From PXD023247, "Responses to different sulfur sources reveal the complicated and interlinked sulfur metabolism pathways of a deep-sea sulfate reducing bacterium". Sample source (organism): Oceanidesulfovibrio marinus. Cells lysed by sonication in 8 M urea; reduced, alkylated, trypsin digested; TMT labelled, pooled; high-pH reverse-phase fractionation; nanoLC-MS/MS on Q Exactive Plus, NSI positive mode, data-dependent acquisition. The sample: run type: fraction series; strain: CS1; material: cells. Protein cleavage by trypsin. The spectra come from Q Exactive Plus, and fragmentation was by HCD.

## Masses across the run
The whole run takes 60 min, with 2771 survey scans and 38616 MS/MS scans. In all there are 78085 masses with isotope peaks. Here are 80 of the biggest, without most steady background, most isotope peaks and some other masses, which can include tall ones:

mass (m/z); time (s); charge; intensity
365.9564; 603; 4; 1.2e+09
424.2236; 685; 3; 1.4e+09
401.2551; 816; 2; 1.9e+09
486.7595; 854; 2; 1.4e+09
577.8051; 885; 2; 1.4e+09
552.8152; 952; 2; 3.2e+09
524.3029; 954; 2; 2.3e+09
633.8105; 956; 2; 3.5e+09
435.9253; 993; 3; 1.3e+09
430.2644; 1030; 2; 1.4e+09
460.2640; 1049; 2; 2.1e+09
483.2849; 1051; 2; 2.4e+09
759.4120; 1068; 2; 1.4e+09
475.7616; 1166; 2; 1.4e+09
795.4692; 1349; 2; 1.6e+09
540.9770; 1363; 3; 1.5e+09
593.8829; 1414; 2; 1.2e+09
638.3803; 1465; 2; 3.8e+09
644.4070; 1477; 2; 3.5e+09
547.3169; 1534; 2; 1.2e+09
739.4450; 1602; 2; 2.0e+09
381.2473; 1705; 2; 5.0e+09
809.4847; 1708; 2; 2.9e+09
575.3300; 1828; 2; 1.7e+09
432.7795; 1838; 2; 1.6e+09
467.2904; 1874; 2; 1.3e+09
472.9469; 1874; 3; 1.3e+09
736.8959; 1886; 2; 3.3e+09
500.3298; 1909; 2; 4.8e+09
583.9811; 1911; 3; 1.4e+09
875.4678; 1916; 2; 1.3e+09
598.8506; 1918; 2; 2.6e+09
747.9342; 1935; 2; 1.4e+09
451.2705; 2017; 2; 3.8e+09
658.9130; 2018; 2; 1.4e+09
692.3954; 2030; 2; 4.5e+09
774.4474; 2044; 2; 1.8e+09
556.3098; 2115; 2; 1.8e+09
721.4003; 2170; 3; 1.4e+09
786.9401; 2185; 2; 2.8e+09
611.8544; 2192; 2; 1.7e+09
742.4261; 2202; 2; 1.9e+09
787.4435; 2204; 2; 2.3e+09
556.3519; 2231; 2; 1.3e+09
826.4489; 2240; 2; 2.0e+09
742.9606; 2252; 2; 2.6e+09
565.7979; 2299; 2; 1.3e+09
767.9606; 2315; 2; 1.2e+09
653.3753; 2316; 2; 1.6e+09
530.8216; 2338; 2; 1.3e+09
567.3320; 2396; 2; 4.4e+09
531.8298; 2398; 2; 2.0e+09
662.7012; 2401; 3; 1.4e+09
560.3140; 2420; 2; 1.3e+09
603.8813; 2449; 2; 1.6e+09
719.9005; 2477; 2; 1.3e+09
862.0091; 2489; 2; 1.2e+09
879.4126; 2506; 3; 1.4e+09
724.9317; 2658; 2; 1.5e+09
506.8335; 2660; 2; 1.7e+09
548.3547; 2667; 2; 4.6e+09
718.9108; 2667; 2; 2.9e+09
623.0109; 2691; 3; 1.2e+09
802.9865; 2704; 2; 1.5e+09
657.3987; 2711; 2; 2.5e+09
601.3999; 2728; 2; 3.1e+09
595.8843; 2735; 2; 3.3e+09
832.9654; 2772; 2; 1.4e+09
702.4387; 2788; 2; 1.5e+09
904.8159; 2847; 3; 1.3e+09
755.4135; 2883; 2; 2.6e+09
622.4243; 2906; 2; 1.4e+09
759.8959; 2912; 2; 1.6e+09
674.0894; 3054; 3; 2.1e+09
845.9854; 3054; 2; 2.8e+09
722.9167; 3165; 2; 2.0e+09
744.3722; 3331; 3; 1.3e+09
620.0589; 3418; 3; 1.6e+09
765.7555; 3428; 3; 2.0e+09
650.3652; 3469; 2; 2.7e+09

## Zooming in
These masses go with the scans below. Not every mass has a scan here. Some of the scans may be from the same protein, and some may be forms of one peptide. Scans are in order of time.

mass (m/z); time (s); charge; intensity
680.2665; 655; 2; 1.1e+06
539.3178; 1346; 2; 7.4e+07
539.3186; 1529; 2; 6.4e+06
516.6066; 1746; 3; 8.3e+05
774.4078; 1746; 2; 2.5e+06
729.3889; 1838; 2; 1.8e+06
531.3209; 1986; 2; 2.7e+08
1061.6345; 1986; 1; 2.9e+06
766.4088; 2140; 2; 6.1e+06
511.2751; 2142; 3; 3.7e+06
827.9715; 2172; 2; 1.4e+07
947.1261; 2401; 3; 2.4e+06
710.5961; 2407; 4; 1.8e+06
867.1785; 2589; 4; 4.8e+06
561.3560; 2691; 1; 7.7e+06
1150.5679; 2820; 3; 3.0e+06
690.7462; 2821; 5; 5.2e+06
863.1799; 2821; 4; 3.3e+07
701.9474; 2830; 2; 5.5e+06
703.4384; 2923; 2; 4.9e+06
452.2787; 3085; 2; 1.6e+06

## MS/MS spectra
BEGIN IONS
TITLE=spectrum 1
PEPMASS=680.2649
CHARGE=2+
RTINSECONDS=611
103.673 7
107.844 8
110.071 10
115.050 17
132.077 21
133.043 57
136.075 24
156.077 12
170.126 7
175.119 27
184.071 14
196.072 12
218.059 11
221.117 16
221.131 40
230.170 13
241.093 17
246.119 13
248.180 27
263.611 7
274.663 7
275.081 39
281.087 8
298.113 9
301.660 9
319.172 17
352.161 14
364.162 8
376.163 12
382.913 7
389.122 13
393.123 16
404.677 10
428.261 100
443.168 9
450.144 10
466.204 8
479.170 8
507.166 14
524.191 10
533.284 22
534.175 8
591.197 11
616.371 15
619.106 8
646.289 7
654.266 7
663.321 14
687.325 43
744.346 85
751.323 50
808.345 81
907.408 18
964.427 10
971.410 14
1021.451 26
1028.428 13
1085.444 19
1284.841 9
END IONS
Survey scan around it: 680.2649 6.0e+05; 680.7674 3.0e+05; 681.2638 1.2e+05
Possible peptides:
1) GGC[Carbamidomethyl]GGYGPGMM[Oxidation]GSR [very likely]
2) GGC[Carbamidomethyl]GGYGPGM[Oxidation]MGSR [long shot]
From: Periplasmic heavy metal sensor (E8L03_14765, A0ABX6NHL0)
What each peak is under the best match:
115.050	b2
133.043	Imm-C(cam)
136.075	Imm-Y
175.119	y1
275.081	b3
319.172	y3
376.163	y7(2+)
389.122	b5
393.123	int(GMM[Oxidation]G)
404.677	y8(2+)
466.204	y4
534.175	b6-H2O
591.197	b7-H2O
654.266	y6
687.325	y7-CH4SO
744.346	y8-CH4SO
751.323	y7
808.345	y8
907.408	y9-CH4SO
964.427	y10-CH4SO
971.410	y9
1021.451	y11-CH4SO
1028.428	y10
1085.444	y11

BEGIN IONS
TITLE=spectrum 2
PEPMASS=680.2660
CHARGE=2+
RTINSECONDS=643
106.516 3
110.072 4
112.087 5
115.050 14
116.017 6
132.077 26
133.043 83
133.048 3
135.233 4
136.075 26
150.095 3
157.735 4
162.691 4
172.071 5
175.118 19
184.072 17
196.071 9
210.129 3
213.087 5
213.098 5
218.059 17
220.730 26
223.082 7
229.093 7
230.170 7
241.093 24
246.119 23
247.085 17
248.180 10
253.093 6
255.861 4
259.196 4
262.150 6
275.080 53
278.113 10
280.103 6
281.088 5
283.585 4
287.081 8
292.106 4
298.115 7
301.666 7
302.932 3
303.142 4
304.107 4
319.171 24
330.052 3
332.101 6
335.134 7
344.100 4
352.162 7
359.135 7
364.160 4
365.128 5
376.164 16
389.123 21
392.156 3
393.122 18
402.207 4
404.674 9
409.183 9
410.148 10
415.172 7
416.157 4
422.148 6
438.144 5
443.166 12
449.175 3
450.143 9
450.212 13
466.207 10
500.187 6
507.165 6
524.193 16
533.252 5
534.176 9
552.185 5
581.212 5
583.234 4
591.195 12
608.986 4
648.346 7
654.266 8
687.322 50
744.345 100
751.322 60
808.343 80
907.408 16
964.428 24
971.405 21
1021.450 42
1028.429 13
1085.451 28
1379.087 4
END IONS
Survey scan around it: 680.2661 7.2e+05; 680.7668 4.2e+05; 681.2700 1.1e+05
The same precursor as scan 1. Shared peaks include scan 1's y6, y7, y7(2+), y8, y8(2+), y9, y10 and y11.
Possible peptides:
1) GGC[Carbamidomethyl]GGYGPGMM[Oxidation]GSR [toss-up]
2) GGC[Carbamidomethyl]GGYGPGM[Oxidation]MGSR [toss-up]
From: Periplasmic heavy metal sensor (E8L03_14765, A0ABX6NHL0)
What each peak is under the best match:
112.087	Imm-R-NH3
115.050	b2
133.043	Imm-C(cam)
136.075	Imm-Y
175.118	y1
247.085	a3
262.150	y2
275.080	b3
278.113	int(GGY)
304.107	a4
319.171	y3
332.101	b4
335.134	int(GGYG)
376.164	y7(2+)
389.123	b5
393.122	int(GMM[Oxidation]G)
402.207	y4-CH4SO
404.674	y8(2+)
438.144	int(C[Carbamidomethyl]GGY)
449.175	y4-NH3
466.207	y4
524.193	a6
533.252	y5-CH4SO
534.176	b6-H2O
552.185	b6
591.195	b7-H2O
654.266	y6
687.322	y7-CH4SO
744.345	y8-CH4SO
751.322	y7
808.343	y8
907.408	y9-CH4SO
964.428	y10-CH4SO
971.405	y9
1021.450	y11-CH4SO
1028.429	y10
1085.451	y11

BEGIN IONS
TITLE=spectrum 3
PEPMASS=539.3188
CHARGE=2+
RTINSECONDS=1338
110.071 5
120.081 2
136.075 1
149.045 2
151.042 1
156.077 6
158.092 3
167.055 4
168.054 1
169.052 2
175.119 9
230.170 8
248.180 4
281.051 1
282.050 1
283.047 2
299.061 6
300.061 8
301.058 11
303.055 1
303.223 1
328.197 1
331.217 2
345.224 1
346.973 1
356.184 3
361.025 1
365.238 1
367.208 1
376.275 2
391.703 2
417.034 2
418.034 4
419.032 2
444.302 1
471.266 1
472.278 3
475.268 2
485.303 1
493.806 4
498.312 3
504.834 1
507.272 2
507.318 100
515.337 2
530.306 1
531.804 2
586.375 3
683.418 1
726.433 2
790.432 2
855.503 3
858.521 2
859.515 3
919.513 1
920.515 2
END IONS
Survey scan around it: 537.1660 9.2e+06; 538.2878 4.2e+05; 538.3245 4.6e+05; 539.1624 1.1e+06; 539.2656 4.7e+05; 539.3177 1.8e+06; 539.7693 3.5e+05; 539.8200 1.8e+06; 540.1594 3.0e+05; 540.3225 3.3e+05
Possible peptides:
1) [TMT6plex]-TLAAM[Oxidation]GLR [very likely]
From: 50S ribosomal protein L30 (rpmD, A0A6P1ZDA6)
What each peak is:
158.092	y1-NH3
175.119	y1
230.170	intact tag
303.223	a1
328.197	y3-NH3
331.217	b1
345.224	y3
444.302	b2
507.318	precursor-CH4SO(2+)
515.337	b3
530.306	precursor-H2O(2+)
586.375	b4
683.418	y7-CH4SO
726.433	b6-CH4SO
790.432	b6

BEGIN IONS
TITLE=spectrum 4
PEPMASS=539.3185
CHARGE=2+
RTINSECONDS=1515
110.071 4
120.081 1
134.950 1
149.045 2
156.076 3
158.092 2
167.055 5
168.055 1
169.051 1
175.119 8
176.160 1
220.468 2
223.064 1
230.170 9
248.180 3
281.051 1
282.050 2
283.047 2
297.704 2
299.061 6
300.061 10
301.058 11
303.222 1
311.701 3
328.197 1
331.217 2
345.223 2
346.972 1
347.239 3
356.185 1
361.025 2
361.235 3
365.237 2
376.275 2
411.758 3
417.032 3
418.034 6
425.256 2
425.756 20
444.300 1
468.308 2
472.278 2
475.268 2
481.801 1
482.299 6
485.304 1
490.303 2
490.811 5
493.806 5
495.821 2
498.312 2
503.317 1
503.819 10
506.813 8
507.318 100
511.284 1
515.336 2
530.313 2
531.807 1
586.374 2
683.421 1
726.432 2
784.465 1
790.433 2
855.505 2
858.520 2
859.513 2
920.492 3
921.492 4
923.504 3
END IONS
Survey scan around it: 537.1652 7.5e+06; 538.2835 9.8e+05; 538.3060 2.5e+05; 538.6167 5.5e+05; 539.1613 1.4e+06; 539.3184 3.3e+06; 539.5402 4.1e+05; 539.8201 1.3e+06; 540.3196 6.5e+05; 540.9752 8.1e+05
Same precursor as scan 3, but 3 min later. Shared peaks include that scan's b1, b2, b3, b4, b6, y1 and y3.
Possible peptides:
1) [TMT6plex]-TLAAM[Oxidation]GLR [very likely]
From: 50S ribosomal protein L30 (rpmD, A0A6P1ZDA6)
What each peak is:
158.092	y1-NH3
175.119	y1
230.170	intact tag
303.222	a1
328.197	y3-NH3
331.217	b1
345.223	y3
444.300	b2
507.318	precursor-CH4SO(2+)
515.336	b3
530.313	precursor-H2O(2+)
586.374	b4
683.421	y7-CH4SO
726.432	b6-CH4SO
790.433	b6

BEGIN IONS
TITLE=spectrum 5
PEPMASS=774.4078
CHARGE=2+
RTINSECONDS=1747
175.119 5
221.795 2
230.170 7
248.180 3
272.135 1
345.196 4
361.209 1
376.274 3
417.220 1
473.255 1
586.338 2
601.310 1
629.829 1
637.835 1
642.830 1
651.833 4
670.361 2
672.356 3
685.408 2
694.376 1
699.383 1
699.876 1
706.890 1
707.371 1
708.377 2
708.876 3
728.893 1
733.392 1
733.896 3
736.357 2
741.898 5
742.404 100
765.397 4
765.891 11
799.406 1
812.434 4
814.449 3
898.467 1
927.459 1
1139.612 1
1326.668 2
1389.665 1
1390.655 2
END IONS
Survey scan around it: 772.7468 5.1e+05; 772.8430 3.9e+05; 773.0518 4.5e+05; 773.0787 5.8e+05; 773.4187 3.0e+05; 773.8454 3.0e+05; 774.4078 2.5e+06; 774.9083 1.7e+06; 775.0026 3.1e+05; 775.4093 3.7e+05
Possible peptides:
1) [TMT6plex]-DQLVELGM[Oxidation]GANR [near certain]
From: Glycosyltransferase family 4 protein (E8L03_20220, A0ABX6NN27)
What each peak is:
175.119	y1
230.170	intact tag
272.135	y2-NH3
345.196	b1
417.220	y4
473.255	b2
586.338	b3
670.361	y7-CH4SO
685.408	b4
742.404	precursor-CH4SO(2+)
765.397	precursor-H2O(2+)
765.891	precursor-NH3(2+)
799.406	y8-CH4SO
814.449	b5
898.467	y9-CH4SO
1139.612	y11-CH4SO

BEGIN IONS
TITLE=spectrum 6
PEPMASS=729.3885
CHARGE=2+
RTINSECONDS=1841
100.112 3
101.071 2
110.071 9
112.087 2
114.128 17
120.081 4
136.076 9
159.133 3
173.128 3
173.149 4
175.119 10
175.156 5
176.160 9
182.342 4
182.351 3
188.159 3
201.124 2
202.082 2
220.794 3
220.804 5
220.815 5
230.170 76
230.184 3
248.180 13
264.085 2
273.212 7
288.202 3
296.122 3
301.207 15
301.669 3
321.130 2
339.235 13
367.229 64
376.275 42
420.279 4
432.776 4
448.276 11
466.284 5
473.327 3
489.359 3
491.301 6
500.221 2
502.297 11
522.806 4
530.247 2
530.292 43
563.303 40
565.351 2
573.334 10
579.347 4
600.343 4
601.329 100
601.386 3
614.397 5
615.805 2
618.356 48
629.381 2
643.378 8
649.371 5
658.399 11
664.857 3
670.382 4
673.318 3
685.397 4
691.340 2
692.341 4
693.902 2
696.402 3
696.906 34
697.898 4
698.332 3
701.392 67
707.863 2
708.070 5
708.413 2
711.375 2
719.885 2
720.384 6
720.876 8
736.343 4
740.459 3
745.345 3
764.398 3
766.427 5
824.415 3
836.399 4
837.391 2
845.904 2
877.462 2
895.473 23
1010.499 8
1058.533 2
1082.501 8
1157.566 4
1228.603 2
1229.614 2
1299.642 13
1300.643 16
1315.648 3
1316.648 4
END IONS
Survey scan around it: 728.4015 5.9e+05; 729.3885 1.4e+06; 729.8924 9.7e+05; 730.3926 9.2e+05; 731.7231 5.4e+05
Possible peptides:
1) [TMT6plex]-AFDEFQDK[TMT6plex] [near certain]
From: Periplasmic heavy metal sensor (E8L03_14765, A0ABX6NHL0)
What each peak is:
101.071	Imm-Q
120.081	Imm-F
230.170	intact tag
273.212	a1
301.207	b1
376.275	y1
420.279	a2
448.276	b2
491.301	y2
563.303	b3
692.341	b4
720.384	precursor-H2O(2+)
720.876	precursor-NH3(2+)
766.427	y4
877.462	y5-H2O
895.473	y5
1010.499	y6
1082.501	b7
1157.566	y7

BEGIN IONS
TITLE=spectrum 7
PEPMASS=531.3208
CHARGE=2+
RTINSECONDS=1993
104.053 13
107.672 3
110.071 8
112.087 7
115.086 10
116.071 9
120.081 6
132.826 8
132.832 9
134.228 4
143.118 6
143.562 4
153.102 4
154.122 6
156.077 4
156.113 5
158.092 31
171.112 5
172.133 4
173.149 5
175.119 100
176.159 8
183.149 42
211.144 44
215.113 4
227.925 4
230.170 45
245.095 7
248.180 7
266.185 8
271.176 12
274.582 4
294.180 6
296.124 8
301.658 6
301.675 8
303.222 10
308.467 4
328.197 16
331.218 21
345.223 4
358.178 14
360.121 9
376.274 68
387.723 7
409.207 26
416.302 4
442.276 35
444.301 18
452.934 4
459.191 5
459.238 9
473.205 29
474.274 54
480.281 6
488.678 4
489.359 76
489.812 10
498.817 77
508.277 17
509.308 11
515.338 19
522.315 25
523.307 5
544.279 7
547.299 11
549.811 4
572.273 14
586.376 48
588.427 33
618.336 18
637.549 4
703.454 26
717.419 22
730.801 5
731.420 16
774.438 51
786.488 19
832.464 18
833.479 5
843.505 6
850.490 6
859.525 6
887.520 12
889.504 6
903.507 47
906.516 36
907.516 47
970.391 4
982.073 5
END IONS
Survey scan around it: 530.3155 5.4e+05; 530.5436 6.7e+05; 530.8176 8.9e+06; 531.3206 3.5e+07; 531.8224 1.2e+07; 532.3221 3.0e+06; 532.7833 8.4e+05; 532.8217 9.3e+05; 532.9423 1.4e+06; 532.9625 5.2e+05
Relative to scan 4, this peptide measures about 16.00 Da lighter. Shared peaks include that scan's b1, b2, b3, b4, y1 and y3. Shifted by that mass: that scan's b6 to 774.438.
Possible peptides:
1) [TMT6plex]-TLAAMGLR [near certain]
From: 50S ribosomal protein L30 (rpmD, A0A6P1ZDA6)
What each peak is:
104.053	Imm-M
112.087	Imm-R-NH3
158.092	y1-NH3
175.119	y1
230.170	intact tag
271.176	y2-NH3
303.222	a1
328.197	y3-NH3
331.218	b1
345.223	y3
416.302	a2
444.301	b2
459.238	y4-NH3
515.338	b3
522.315	precursor-H2O(2+)
547.299	y5
586.376	b4
618.336	y6
717.419	b5
731.420	y7
774.438	b6
859.525	a7
887.520	b7

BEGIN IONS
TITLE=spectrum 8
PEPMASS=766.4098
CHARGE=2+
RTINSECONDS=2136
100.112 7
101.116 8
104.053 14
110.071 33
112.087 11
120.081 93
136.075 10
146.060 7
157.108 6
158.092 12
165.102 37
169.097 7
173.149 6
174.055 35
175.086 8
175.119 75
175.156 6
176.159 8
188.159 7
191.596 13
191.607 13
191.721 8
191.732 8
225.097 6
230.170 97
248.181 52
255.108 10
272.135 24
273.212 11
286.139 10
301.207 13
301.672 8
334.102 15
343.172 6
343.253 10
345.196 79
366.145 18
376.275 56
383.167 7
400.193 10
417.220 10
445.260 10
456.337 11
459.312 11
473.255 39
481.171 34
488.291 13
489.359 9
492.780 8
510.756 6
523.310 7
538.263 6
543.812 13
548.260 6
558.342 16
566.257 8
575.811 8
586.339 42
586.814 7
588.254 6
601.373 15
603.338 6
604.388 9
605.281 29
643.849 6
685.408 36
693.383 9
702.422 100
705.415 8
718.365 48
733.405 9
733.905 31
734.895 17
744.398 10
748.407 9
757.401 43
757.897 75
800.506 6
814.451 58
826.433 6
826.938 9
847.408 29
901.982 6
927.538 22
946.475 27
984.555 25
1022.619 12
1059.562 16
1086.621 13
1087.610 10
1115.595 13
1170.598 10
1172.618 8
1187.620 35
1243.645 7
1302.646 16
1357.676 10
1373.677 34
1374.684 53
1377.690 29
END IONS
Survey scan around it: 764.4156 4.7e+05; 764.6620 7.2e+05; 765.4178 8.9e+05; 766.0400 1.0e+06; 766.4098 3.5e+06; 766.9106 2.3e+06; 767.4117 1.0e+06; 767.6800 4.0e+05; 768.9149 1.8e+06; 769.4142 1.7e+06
Relative to scan 5, this peptide measures about 16.00 Da lighter. Recurring here: that scan's b1, b2, b3, b4, b5, y1 and y4.
Possible peptides:
1) [TMT6plex]-DQLVELGMGANR [near certain]
From: Glycosyltransferase family 4 protein (E8L03_20220, A0ABX6NN27)
What each peak is:
104.053	Imm-M
112.087	Imm-R-NH3
157.108	y1-H2O
158.092	y1-NH3
175.119	y1
230.170	intact tag
272.135	y2-NH3
343.172	y3-NH3
345.196	b1
400.193	y4-NH3
417.220	y4
445.260	a2
473.255	b2
548.260	y5
558.342	a3
586.339	b3
588.254	y6-NH3
605.281	y6
685.408	b4
718.365	y7
757.401	precursor-H2O(2+)
757.897	precursor-NH3(2+)
814.451	b5
847.408	y8
927.538	b6
946.475	y9
984.555	b7
1059.562	y10
1115.595	b8
1170.598	y11-NH3
1172.618	b9
1187.620	y11
1243.645	b10

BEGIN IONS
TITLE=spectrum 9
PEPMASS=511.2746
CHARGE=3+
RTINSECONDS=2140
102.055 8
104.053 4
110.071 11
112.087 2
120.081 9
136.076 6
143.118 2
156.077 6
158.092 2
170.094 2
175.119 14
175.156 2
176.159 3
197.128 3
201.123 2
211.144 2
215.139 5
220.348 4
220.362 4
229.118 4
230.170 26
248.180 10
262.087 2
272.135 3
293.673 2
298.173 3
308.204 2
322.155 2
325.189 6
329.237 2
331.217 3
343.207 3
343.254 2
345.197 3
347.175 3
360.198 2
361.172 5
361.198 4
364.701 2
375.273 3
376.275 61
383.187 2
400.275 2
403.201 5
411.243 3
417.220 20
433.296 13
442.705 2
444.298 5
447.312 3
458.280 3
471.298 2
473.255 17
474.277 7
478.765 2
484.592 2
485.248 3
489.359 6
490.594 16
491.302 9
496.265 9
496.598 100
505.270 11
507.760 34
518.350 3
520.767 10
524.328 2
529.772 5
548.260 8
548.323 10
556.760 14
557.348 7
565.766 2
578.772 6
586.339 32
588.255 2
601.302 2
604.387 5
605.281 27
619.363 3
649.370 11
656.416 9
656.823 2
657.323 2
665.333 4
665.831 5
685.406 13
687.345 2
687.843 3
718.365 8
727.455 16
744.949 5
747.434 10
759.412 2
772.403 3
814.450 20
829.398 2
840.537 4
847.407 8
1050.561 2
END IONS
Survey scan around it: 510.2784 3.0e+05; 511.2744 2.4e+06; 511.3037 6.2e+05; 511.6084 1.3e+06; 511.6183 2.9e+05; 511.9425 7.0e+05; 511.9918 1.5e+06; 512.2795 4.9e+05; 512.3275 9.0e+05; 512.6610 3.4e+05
Same neutral mass as scan 8, in a different charge state and at about the same time. Shared peaks include that scan's b4, b5, y1, y4, y5, y6, y7 and y8.
Possible peptides:
1) [TMT6plex]-DQLVELGMGANR [near certain]
From: Glycosyltransferase family 4 protein (E8L03_20220, A0ABX6NN27)
What each peak is:
102.055	Imm-E
104.053	Imm-M
112.087	Imm-R-NH3
158.092	y1-NH3
175.119	y1
230.170	intact tag
272.135	y2-NH3
345.197	b1
360.198	y3
417.220	y4
473.255	b2
505.270	precursor-H2O(3+)
548.260	y5
586.339	b3
588.255	y6-NH3
605.281	y6
685.406	b4
718.365	y7
814.450	b5
829.398	y8-H2O
847.407	y8

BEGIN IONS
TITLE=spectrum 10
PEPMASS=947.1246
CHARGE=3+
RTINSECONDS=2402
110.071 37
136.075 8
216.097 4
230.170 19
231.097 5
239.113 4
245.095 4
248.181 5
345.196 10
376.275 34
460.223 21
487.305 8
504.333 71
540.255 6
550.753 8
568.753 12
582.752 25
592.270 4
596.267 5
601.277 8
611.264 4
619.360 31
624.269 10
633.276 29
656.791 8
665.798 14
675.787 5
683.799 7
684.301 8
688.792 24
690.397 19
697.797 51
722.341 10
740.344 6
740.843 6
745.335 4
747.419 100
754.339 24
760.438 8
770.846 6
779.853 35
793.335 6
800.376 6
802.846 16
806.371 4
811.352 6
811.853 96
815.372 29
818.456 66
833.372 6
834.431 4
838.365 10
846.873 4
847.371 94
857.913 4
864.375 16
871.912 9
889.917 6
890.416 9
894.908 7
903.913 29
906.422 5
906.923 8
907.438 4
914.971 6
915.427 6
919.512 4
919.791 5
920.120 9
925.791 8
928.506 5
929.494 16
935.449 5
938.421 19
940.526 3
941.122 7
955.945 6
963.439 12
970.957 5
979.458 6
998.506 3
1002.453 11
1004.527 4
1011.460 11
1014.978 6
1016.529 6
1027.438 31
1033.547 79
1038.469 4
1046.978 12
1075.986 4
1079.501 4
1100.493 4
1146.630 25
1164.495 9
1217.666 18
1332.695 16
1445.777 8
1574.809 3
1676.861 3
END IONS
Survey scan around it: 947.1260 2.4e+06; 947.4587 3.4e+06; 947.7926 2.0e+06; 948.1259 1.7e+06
Possible peptides:
1) [TMT6plex]-DDM[Oxidation]WAYHTELDALSQAGADQK[TMT6plex] [near certain]
From: Periplasmic heavy metal sensor (E8L03_14765, A0ABX6NHL0)
What each peak is:
110.071	Imm-H
136.075	Imm-Y
216.097	int(SQ)
230.170	intact tag
231.097	int(TE)
239.113	int(HT)
345.196	b1
376.275	y1
460.223	b2
487.305	y2-NH3
504.333	y2
582.752	b7(2+)
619.360	y3
624.269	b8-H2O(2+)
633.276	b8(2+)
688.792	b9-H2O(2+)
690.397	y4
697.797	b9(2+)
745.335	b10-H2O(2+)
747.419	y5
754.339	b10(2+)
793.335	b4
800.376	b5-CH4SO
802.846	b11-H2O(2+)
811.853	b11(2+)
818.456	y6
838.365	b12-H2O(2+)
847.371	b12(2+)
864.375	b5
894.908	b13-H2O(2+)
903.913	b13(2+)
925.791	precursor-CH4SO(3+)
928.506	y7-H2O
929.494	y7-NH3
938.421	b14-H2O(2+)
941.122	precursor-H2O(3+)
963.439	b6-CH4SO
1002.453	b15-H2O(2+)
1011.460	b15(2+)
1016.529	y8-NH3
1027.438	b6
1033.547	y8
1038.469	b16-NH3(2+)
1046.978	b16(2+)
1100.493	b7-CH4SO
1146.630	y9
1164.495	b7
1217.666	y10
1332.695	y11
1445.777	y12
1574.809	y13

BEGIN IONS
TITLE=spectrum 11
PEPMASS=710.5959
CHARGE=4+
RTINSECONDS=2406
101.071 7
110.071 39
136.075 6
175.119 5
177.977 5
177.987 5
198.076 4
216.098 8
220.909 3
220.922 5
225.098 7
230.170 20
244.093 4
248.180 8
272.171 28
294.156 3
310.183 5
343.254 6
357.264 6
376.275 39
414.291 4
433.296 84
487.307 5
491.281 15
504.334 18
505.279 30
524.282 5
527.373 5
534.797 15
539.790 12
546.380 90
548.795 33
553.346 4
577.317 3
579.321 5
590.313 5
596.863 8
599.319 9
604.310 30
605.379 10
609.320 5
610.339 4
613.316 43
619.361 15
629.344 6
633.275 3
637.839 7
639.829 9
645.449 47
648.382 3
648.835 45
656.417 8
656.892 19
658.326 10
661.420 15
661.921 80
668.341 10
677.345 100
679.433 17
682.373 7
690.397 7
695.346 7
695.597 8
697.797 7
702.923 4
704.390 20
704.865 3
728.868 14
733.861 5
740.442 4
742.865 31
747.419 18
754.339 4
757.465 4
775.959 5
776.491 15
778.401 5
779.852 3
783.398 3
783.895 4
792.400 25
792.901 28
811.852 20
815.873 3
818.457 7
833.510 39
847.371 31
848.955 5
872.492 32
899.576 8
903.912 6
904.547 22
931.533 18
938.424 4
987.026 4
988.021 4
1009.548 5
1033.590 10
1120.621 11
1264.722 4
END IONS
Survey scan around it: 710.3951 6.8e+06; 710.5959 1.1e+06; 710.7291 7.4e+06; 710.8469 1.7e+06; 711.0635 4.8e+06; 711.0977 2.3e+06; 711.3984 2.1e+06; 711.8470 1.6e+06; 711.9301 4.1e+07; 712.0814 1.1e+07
Same neutral mass as scan 10, at another charge and at about the same time. Shared peaks include scan 10's b12(2+), b13(2+), y1, y2, y3, y4, y5 and y6.
Possible peptides:
1) [TMT6plex]-DDM[Oxidation]WAYHTELDALSQAGADQK[TMT6plex] [near certain]
From: Periplasmic heavy metal sensor (E8L03_14765, A0ABX6NHL0)
What each peak is:
101.071	Imm-Q
110.071	Imm-H
136.075	Imm-Y
230.170	intact tag
310.183	y3(2+)
376.275	y1
487.307	y2-NH3
504.334	y2
619.361	y3
633.275	b8(2+)
690.397	y4
697.797	b9(2+)
747.419	y5
754.339	b10(2+)
811.852	b11(2+)
818.457	y6
847.371	b12(2+)
903.912	b13(2+)
938.424	b14-H2O(2+)
Apparently also in the isolation window: [TMT6plex]-LALETDHSEAGMVLGK[TMT6plex], 3+, precursor 710.40. Ions: b2 414.291, y2 433.296, b3 527.373, y3 546.380, y4 645.449, b4 656.417, b5 757.465, y5 776.491, y6 833.510, b6 872.492, y7 904.547, b7 1009.548, y8 1033.590, y9 1120.621

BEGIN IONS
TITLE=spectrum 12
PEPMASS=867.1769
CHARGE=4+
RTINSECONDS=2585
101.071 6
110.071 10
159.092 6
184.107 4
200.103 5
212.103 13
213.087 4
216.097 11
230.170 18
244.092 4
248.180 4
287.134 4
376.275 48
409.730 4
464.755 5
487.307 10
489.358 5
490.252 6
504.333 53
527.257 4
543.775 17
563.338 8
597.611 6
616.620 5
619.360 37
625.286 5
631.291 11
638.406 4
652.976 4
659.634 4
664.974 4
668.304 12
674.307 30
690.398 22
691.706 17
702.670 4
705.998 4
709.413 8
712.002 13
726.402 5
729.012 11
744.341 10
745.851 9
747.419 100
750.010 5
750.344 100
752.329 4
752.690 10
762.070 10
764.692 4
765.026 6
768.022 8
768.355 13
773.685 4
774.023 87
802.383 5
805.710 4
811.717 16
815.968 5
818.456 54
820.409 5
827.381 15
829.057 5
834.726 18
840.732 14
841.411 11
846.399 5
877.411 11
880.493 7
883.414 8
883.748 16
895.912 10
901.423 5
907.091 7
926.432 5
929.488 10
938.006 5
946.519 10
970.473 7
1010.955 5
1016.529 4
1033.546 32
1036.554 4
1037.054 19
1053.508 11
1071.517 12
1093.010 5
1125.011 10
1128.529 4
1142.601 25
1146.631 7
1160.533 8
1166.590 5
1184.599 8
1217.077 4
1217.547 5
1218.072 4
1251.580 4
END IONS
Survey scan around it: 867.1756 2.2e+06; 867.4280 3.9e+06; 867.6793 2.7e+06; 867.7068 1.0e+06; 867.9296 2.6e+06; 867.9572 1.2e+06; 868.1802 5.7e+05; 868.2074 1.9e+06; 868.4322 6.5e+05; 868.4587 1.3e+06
Relative to scan 11, this peptide measures about 626.32 Da heavier. The peaks in common include that scan's y1, y2, y3, y4, y5 and y6. Shifted by that mass, divided by the ion's charge: that scan's b9(2+) to 1010.955 (b14(2+) here), b11(2+) to 1125.011 (b16(2+) here), b12(2+) to 1160.533 (b17(2+) here), b13(2+) to 1217.077 (b18(2+) here).
Possible peptides:
1) [TMT6plex]-MEPLRDDM[Oxidation]WAYHTELDALSQAGADQK[TMT6plex] [near certain]
From: Periplasmic heavy metal sensor (E8L03_14765, A0ABX6NHL0)
What each peak is:
101.071	Imm-Q
110.071	Imm-H
159.092	Imm-W
200.103	int(QA)
216.097	int(SQ)
230.170	intact tag
244.092	int(DQ)
287.134	int(SQA)
376.275	y1
409.730	y6(2+)
464.755	y7-H2O(2+)
487.307	y2-NH3
490.252	b2
504.333	y2
543.775	b7(2+)
597.611	b12(3+)
619.360	y3
631.291	b13(3+)
674.307	b14(3+)
690.398	y4
712.002	b15(3+)
745.851	b10(2+)
747.419	y5
750.344	b16(3+)
774.023	b17(3+)
811.717	b18(3+)
818.456	y6
827.381	b11(2+)
840.732	b19(3+)
883.414	b20(3+)
883.748	b20(3+) 13C
895.912	b12(2+)
907.091	b21(3+)
929.488	y7-NH3
946.519	y7
1010.955	b14(2+)
1016.529	y8-NH3
1033.546	y8
1125.011	b16(2+)
1146.631	y9
1160.533	b17(2+)
1217.077	b18(2+)
1251.580	b19-H2O(2+)

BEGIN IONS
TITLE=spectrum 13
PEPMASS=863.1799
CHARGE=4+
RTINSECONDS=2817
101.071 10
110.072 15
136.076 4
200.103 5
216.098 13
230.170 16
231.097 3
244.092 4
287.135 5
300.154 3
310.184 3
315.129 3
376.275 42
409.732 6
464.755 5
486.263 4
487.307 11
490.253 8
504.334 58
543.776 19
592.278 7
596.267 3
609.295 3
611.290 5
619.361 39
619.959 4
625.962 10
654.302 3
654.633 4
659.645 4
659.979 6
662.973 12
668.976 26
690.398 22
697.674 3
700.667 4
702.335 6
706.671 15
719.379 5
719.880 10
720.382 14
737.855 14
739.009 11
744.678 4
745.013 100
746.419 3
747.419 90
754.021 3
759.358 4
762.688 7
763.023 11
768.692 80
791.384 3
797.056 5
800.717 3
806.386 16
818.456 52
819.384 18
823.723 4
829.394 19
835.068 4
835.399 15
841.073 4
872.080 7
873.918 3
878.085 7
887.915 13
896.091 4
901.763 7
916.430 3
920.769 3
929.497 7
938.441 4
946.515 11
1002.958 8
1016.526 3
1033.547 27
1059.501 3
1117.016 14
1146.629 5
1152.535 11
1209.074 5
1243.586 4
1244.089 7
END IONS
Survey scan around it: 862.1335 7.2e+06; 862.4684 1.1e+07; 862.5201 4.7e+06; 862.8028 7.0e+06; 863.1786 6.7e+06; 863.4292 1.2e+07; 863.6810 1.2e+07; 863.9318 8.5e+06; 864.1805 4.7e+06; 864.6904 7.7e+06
Compared with scan 12, the neutral mass is about 15.99 Da lighter. Recurring here: that scan's y3, y4, y5, y6, y6(2+), y7, y8 and y9. Shifted by that mass, divided by the ion's charge: that scan's b10(2+) to 737.855, b11(2+) to 819.384, b12(2+) to 887.915, b12(3+) to 592.278, b13(3+) to 625.962.
Possible peptides:
1) [TMT6plex]-MEPLRDDMWAYHTELDALSQAGADQK[TMT6plex] [near certain]
From: Periplasmic heavy metal sensor (E8L03_14765, A0ABX6NHL0)
What each peak is:
101.071	Imm-Q
110.072	Imm-H
136.076	Imm-Y
200.103	int(QA)
216.098	int(SQ)
230.170	intact tag
231.097	int(TE)
244.092	int(DQ)
287.135	int(SQA)
300.154	int(LDA)
310.184	y3(2+)
315.129	int(ADQ)
376.275	y1
409.732	y6(2+)
464.755	y7-H2O(2+)
486.263	b6(2+)
487.307	y2-NH3
490.253	b2
504.334	y2
543.776	b7(2+)
592.278	b12(3+)
609.295	b8(2+)
619.361	y3
625.962	b13(3+)
668.976	b14(3+)
690.398	y4
702.335	b9(2+)
706.671	b15(3+)
737.855	b10(2+)
745.013	b16(3+)
747.419	y5
768.692	b17(3+)
806.386	b18(3+)
818.456	y6
819.384	b11(2+)
835.399	b19(3+)
878.085	b20(3+)
887.915	b12(2+)
901.763	b21(3+)
920.769	b22(3+)
929.497	y7-NH3
938.441	b13(2+)
946.515	y7
1002.958	b14(2+)
1016.526	y8-NH3
1033.547	y8
1059.501	b15(2+)
1117.016	b16(2+)
1146.629	y9
1152.535	b17(2+)
1209.074	b18(2+)
1243.586	b19-H2O(2+)
1244.089	b19-NH3(2+)

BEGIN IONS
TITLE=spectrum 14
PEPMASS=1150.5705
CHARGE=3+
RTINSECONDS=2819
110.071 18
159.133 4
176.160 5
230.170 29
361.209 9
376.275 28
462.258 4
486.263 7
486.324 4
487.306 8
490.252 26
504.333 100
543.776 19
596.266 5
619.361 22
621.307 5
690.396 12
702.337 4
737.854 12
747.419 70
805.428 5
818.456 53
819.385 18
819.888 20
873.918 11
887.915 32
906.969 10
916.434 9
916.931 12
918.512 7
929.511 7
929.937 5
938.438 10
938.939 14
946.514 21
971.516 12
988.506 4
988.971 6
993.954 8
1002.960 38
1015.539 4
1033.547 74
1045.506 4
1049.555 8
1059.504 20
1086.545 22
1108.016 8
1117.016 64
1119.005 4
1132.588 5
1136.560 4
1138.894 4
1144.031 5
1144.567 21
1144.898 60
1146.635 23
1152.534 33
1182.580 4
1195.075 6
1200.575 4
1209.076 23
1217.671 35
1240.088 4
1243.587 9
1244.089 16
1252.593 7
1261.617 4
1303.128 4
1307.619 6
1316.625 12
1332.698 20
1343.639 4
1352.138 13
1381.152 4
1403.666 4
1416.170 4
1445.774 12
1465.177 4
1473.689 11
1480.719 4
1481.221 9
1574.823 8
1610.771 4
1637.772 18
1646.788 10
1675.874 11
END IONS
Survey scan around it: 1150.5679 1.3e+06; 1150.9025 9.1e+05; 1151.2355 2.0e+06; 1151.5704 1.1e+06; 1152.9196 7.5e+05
The same neutral mass as scan 13, at another charge and at about the same time. Shared peaks include scan 13's y2, y3, y4, y5, y6, y7, y8 and y9.
Possible peptides:
1) [TMT6plex]-MEPLRDDMWAYHTELDALSQAGADQK[TMT6plex] [near certain]
From: Periplasmic heavy metal sensor (E8L03_14765, A0ABX6NHL0)
What each peak is:
110.071	Imm-H
230.170	intact tag
361.209	b1
376.275	y1
462.258	a2
486.263	b6(2+)
486.324	y2-H2O
487.306	y2-NH3
490.252	b2
504.333	y2
543.776	b7(2+)
619.361	y3
690.396	y4
702.337	b9(2+)
737.854	b10(2+)
747.419	y5
818.456	y6
819.385	b11(2+)
819.888	b11(2+) 13C
887.915	b12(2+)
906.969	y15(2+)
938.438	b13(2+)
938.939	b13(2+) 13C
946.514	y7
971.516	b6
988.506	y16(2+)
993.954	b14-H2O(2+)
1002.960	b14(2+)
1015.539	y8-H2O
1033.547	y8
1059.504	b15(2+)
1086.545	b7
1108.016	b16-H2O(2+)
1117.016	b16(2+)
1144.031	b17-NH3(2+)
1144.567	precursor-H2O(3+)
1144.898	precursor-NH3(3+)
1146.635	y9
1152.534	b17(2+)
1182.580	y19(2+)
1209.076	b18(2+)
1217.671	y10
1240.088	y20(2+)
1243.587	b19-H2O(2+)
1244.089	b19-NH3(2+)
1252.593	b19(2+)
1307.619	b20-H2O(2+)
1316.625	b20(2+)
1332.698	y11
1343.639	b21-NH3(2+)
1352.138	b21(2+)
1403.666	b9
1416.170	b23(2+)
1445.774	y12
1465.177	b24-NH3(2+)
1473.689	b24(2+)
1480.719	y24(2+)
1481.221	y24(2+) 13C
1574.823	y13
1637.772	b11
1675.874	y14

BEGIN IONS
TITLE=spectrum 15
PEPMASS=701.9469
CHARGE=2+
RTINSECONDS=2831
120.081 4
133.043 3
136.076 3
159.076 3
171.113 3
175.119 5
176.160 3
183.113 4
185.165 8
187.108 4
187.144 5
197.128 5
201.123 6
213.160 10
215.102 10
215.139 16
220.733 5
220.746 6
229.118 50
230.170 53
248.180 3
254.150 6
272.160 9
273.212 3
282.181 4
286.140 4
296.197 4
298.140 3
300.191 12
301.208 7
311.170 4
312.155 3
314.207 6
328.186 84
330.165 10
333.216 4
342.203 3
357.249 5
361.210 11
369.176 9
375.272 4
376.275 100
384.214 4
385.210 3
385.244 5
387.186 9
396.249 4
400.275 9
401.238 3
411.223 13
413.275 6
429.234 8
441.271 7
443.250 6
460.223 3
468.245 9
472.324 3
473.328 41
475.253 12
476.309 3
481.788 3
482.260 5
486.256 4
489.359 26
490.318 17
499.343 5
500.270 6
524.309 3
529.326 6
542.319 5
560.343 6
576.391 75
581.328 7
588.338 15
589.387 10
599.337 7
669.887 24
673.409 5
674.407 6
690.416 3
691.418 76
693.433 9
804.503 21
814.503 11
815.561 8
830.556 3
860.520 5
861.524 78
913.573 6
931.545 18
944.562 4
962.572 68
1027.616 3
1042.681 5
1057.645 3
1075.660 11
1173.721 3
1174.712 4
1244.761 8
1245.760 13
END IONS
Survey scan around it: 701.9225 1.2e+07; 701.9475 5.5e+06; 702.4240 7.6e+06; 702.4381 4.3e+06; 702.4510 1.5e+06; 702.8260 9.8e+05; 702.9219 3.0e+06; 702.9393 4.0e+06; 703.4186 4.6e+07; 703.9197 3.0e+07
Possible peptides:
1) [TMT6plex]-MNILLVNK[TMT6plex] [near certain]
From: Glycosyltransferase family 4 protein (E8L03_20220, A0ABX6NN27)
What each peak is:
230.170	intact tag
333.216	a1
361.210	b1
376.275	y1
475.253	b2
490.318	y2
560.343	a3
588.338	b3
589.387	y3
693.433	precursor-NH3(2+)
814.503	b5
815.561	y5
913.573	b6
1027.616	b7
1042.681	y7

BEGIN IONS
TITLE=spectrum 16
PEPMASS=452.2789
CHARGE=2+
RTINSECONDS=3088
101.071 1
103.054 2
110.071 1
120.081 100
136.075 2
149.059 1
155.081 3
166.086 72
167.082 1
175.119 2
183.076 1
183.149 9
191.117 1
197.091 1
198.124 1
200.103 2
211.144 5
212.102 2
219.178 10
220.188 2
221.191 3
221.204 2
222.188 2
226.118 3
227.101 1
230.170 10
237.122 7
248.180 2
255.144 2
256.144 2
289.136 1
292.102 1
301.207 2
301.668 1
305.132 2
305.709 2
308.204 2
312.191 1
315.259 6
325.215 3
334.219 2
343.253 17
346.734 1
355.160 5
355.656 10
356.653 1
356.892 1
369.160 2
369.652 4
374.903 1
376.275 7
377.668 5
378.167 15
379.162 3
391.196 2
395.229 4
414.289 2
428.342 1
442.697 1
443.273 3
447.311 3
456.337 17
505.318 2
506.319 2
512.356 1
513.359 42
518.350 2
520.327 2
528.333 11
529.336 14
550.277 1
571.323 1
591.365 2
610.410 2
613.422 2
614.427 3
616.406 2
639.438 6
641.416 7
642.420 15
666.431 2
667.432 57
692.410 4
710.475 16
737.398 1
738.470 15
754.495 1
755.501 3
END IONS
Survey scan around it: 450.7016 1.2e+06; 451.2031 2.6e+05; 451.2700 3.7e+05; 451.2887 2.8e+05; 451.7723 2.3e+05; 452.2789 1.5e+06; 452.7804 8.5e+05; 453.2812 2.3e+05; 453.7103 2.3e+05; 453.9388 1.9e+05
Possible peptides: unidentified

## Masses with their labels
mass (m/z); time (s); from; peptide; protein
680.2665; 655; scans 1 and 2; GGC[Carbamidomethyl]GGYGPGMM[Oxidation]GSR (site uncertain); Periplasmic heavy metal sensor (A0ABX6NHL0)
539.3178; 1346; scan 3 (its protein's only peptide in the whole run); [TMT6plex]-TLAAM[Oxidation]GLR; rpmD (rests on one peptide)
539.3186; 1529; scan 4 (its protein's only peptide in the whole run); [TMT6plex]-TLAAM[Oxidation]GLR; rpmD (rests on one peptide)
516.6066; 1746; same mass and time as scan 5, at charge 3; [TMT6plex]-DQLVELGM[Oxidation]GANR; Glycosyltransferase family 4 protein (A0ABX6NN27)
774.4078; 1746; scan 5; [TMT6plex]-DQLVELGM[Oxidation]GANR; Glycosyltransferase family 4 protein (A0ABX6NN27)
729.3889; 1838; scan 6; [TMT6plex]-AFDEFQDK[TMT6plex]; Periplasmic heavy metal sensor (A0ABX6NHL0)
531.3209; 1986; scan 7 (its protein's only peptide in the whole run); [TMT6plex]-TLAAMGLR; rpmD (rests on one peptide)
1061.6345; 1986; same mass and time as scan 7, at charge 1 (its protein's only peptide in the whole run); [TMT6plex]-TLAAMGLR; rpmD (rests on one peptide)
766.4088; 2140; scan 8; [TMT6plex]-DQLVELGMGANR; Glycosyltransferase family 4 protein (A0ABX6NN27)
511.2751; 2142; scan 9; [TMT6plex]-DQLVELGMGANR; Glycosyltransferase family 4 protein (A0ABX6NN27)
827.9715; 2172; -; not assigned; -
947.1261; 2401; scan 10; [TMT6plex]-DDM[Oxidation]WAYHTELDALSQAGADQK[TMT6plex]; Periplasmic heavy metal sensor (A0ABX6NHL0)
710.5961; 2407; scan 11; [TMT6plex]-DDM[Oxidation]WAYHTELDALSQAGADQK[TMT6plex]; Periplasmic heavy metal sensor (A0ABX6NHL0)
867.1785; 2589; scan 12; [TMT6plex]-MEPLRDDM[Oxidation]WAYHTELDALSQAGADQK[TMT6plex]; Periplasmic heavy metal sensor (A0ABX6NHL0)
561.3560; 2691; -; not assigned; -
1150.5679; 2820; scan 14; [TMT6plex]-MEPLRDDMWAYHTELDALSQAGADQK[TMT6plex]; Periplasmic heavy metal sensor (A0ABX6NHL0)
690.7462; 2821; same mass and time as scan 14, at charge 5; [TMT6plex]-MEPLRDDMWAYHTELDALSQAGADQK[TMT6plex]; Periplasmic heavy metal sensor (A0ABX6NHL0)
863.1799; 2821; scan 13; [TMT6plex]-MEPLRDDMWAYHTELDALSQAGADQK[TMT6plex]; Periplasmic heavy metal sensor (A0ABX6NHL0)
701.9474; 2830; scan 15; [TMT6plex]-MNILLVNK[TMT6plex]; Glycosyltransferase family 4 protein (A0ABX6NN27)
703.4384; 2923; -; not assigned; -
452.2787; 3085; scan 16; not assigned; -

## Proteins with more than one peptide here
- Scans 1, 2, 6, 10, 11, 12, 13 and 14: 4 peptides of Periplasmic heavy metal sensor (E8L03_14765, A0ABX6NHL0). These scans cover residues 59-92 and 146-159 of its 195 residues.
- Scans 5, 8, 9 and 15: 2 peptides of Glycosyltransferase family 4 protein (E8L03_20220, A0ABX6NN27). These scans cover residues 1-8 and 204-215 of its 412 residues.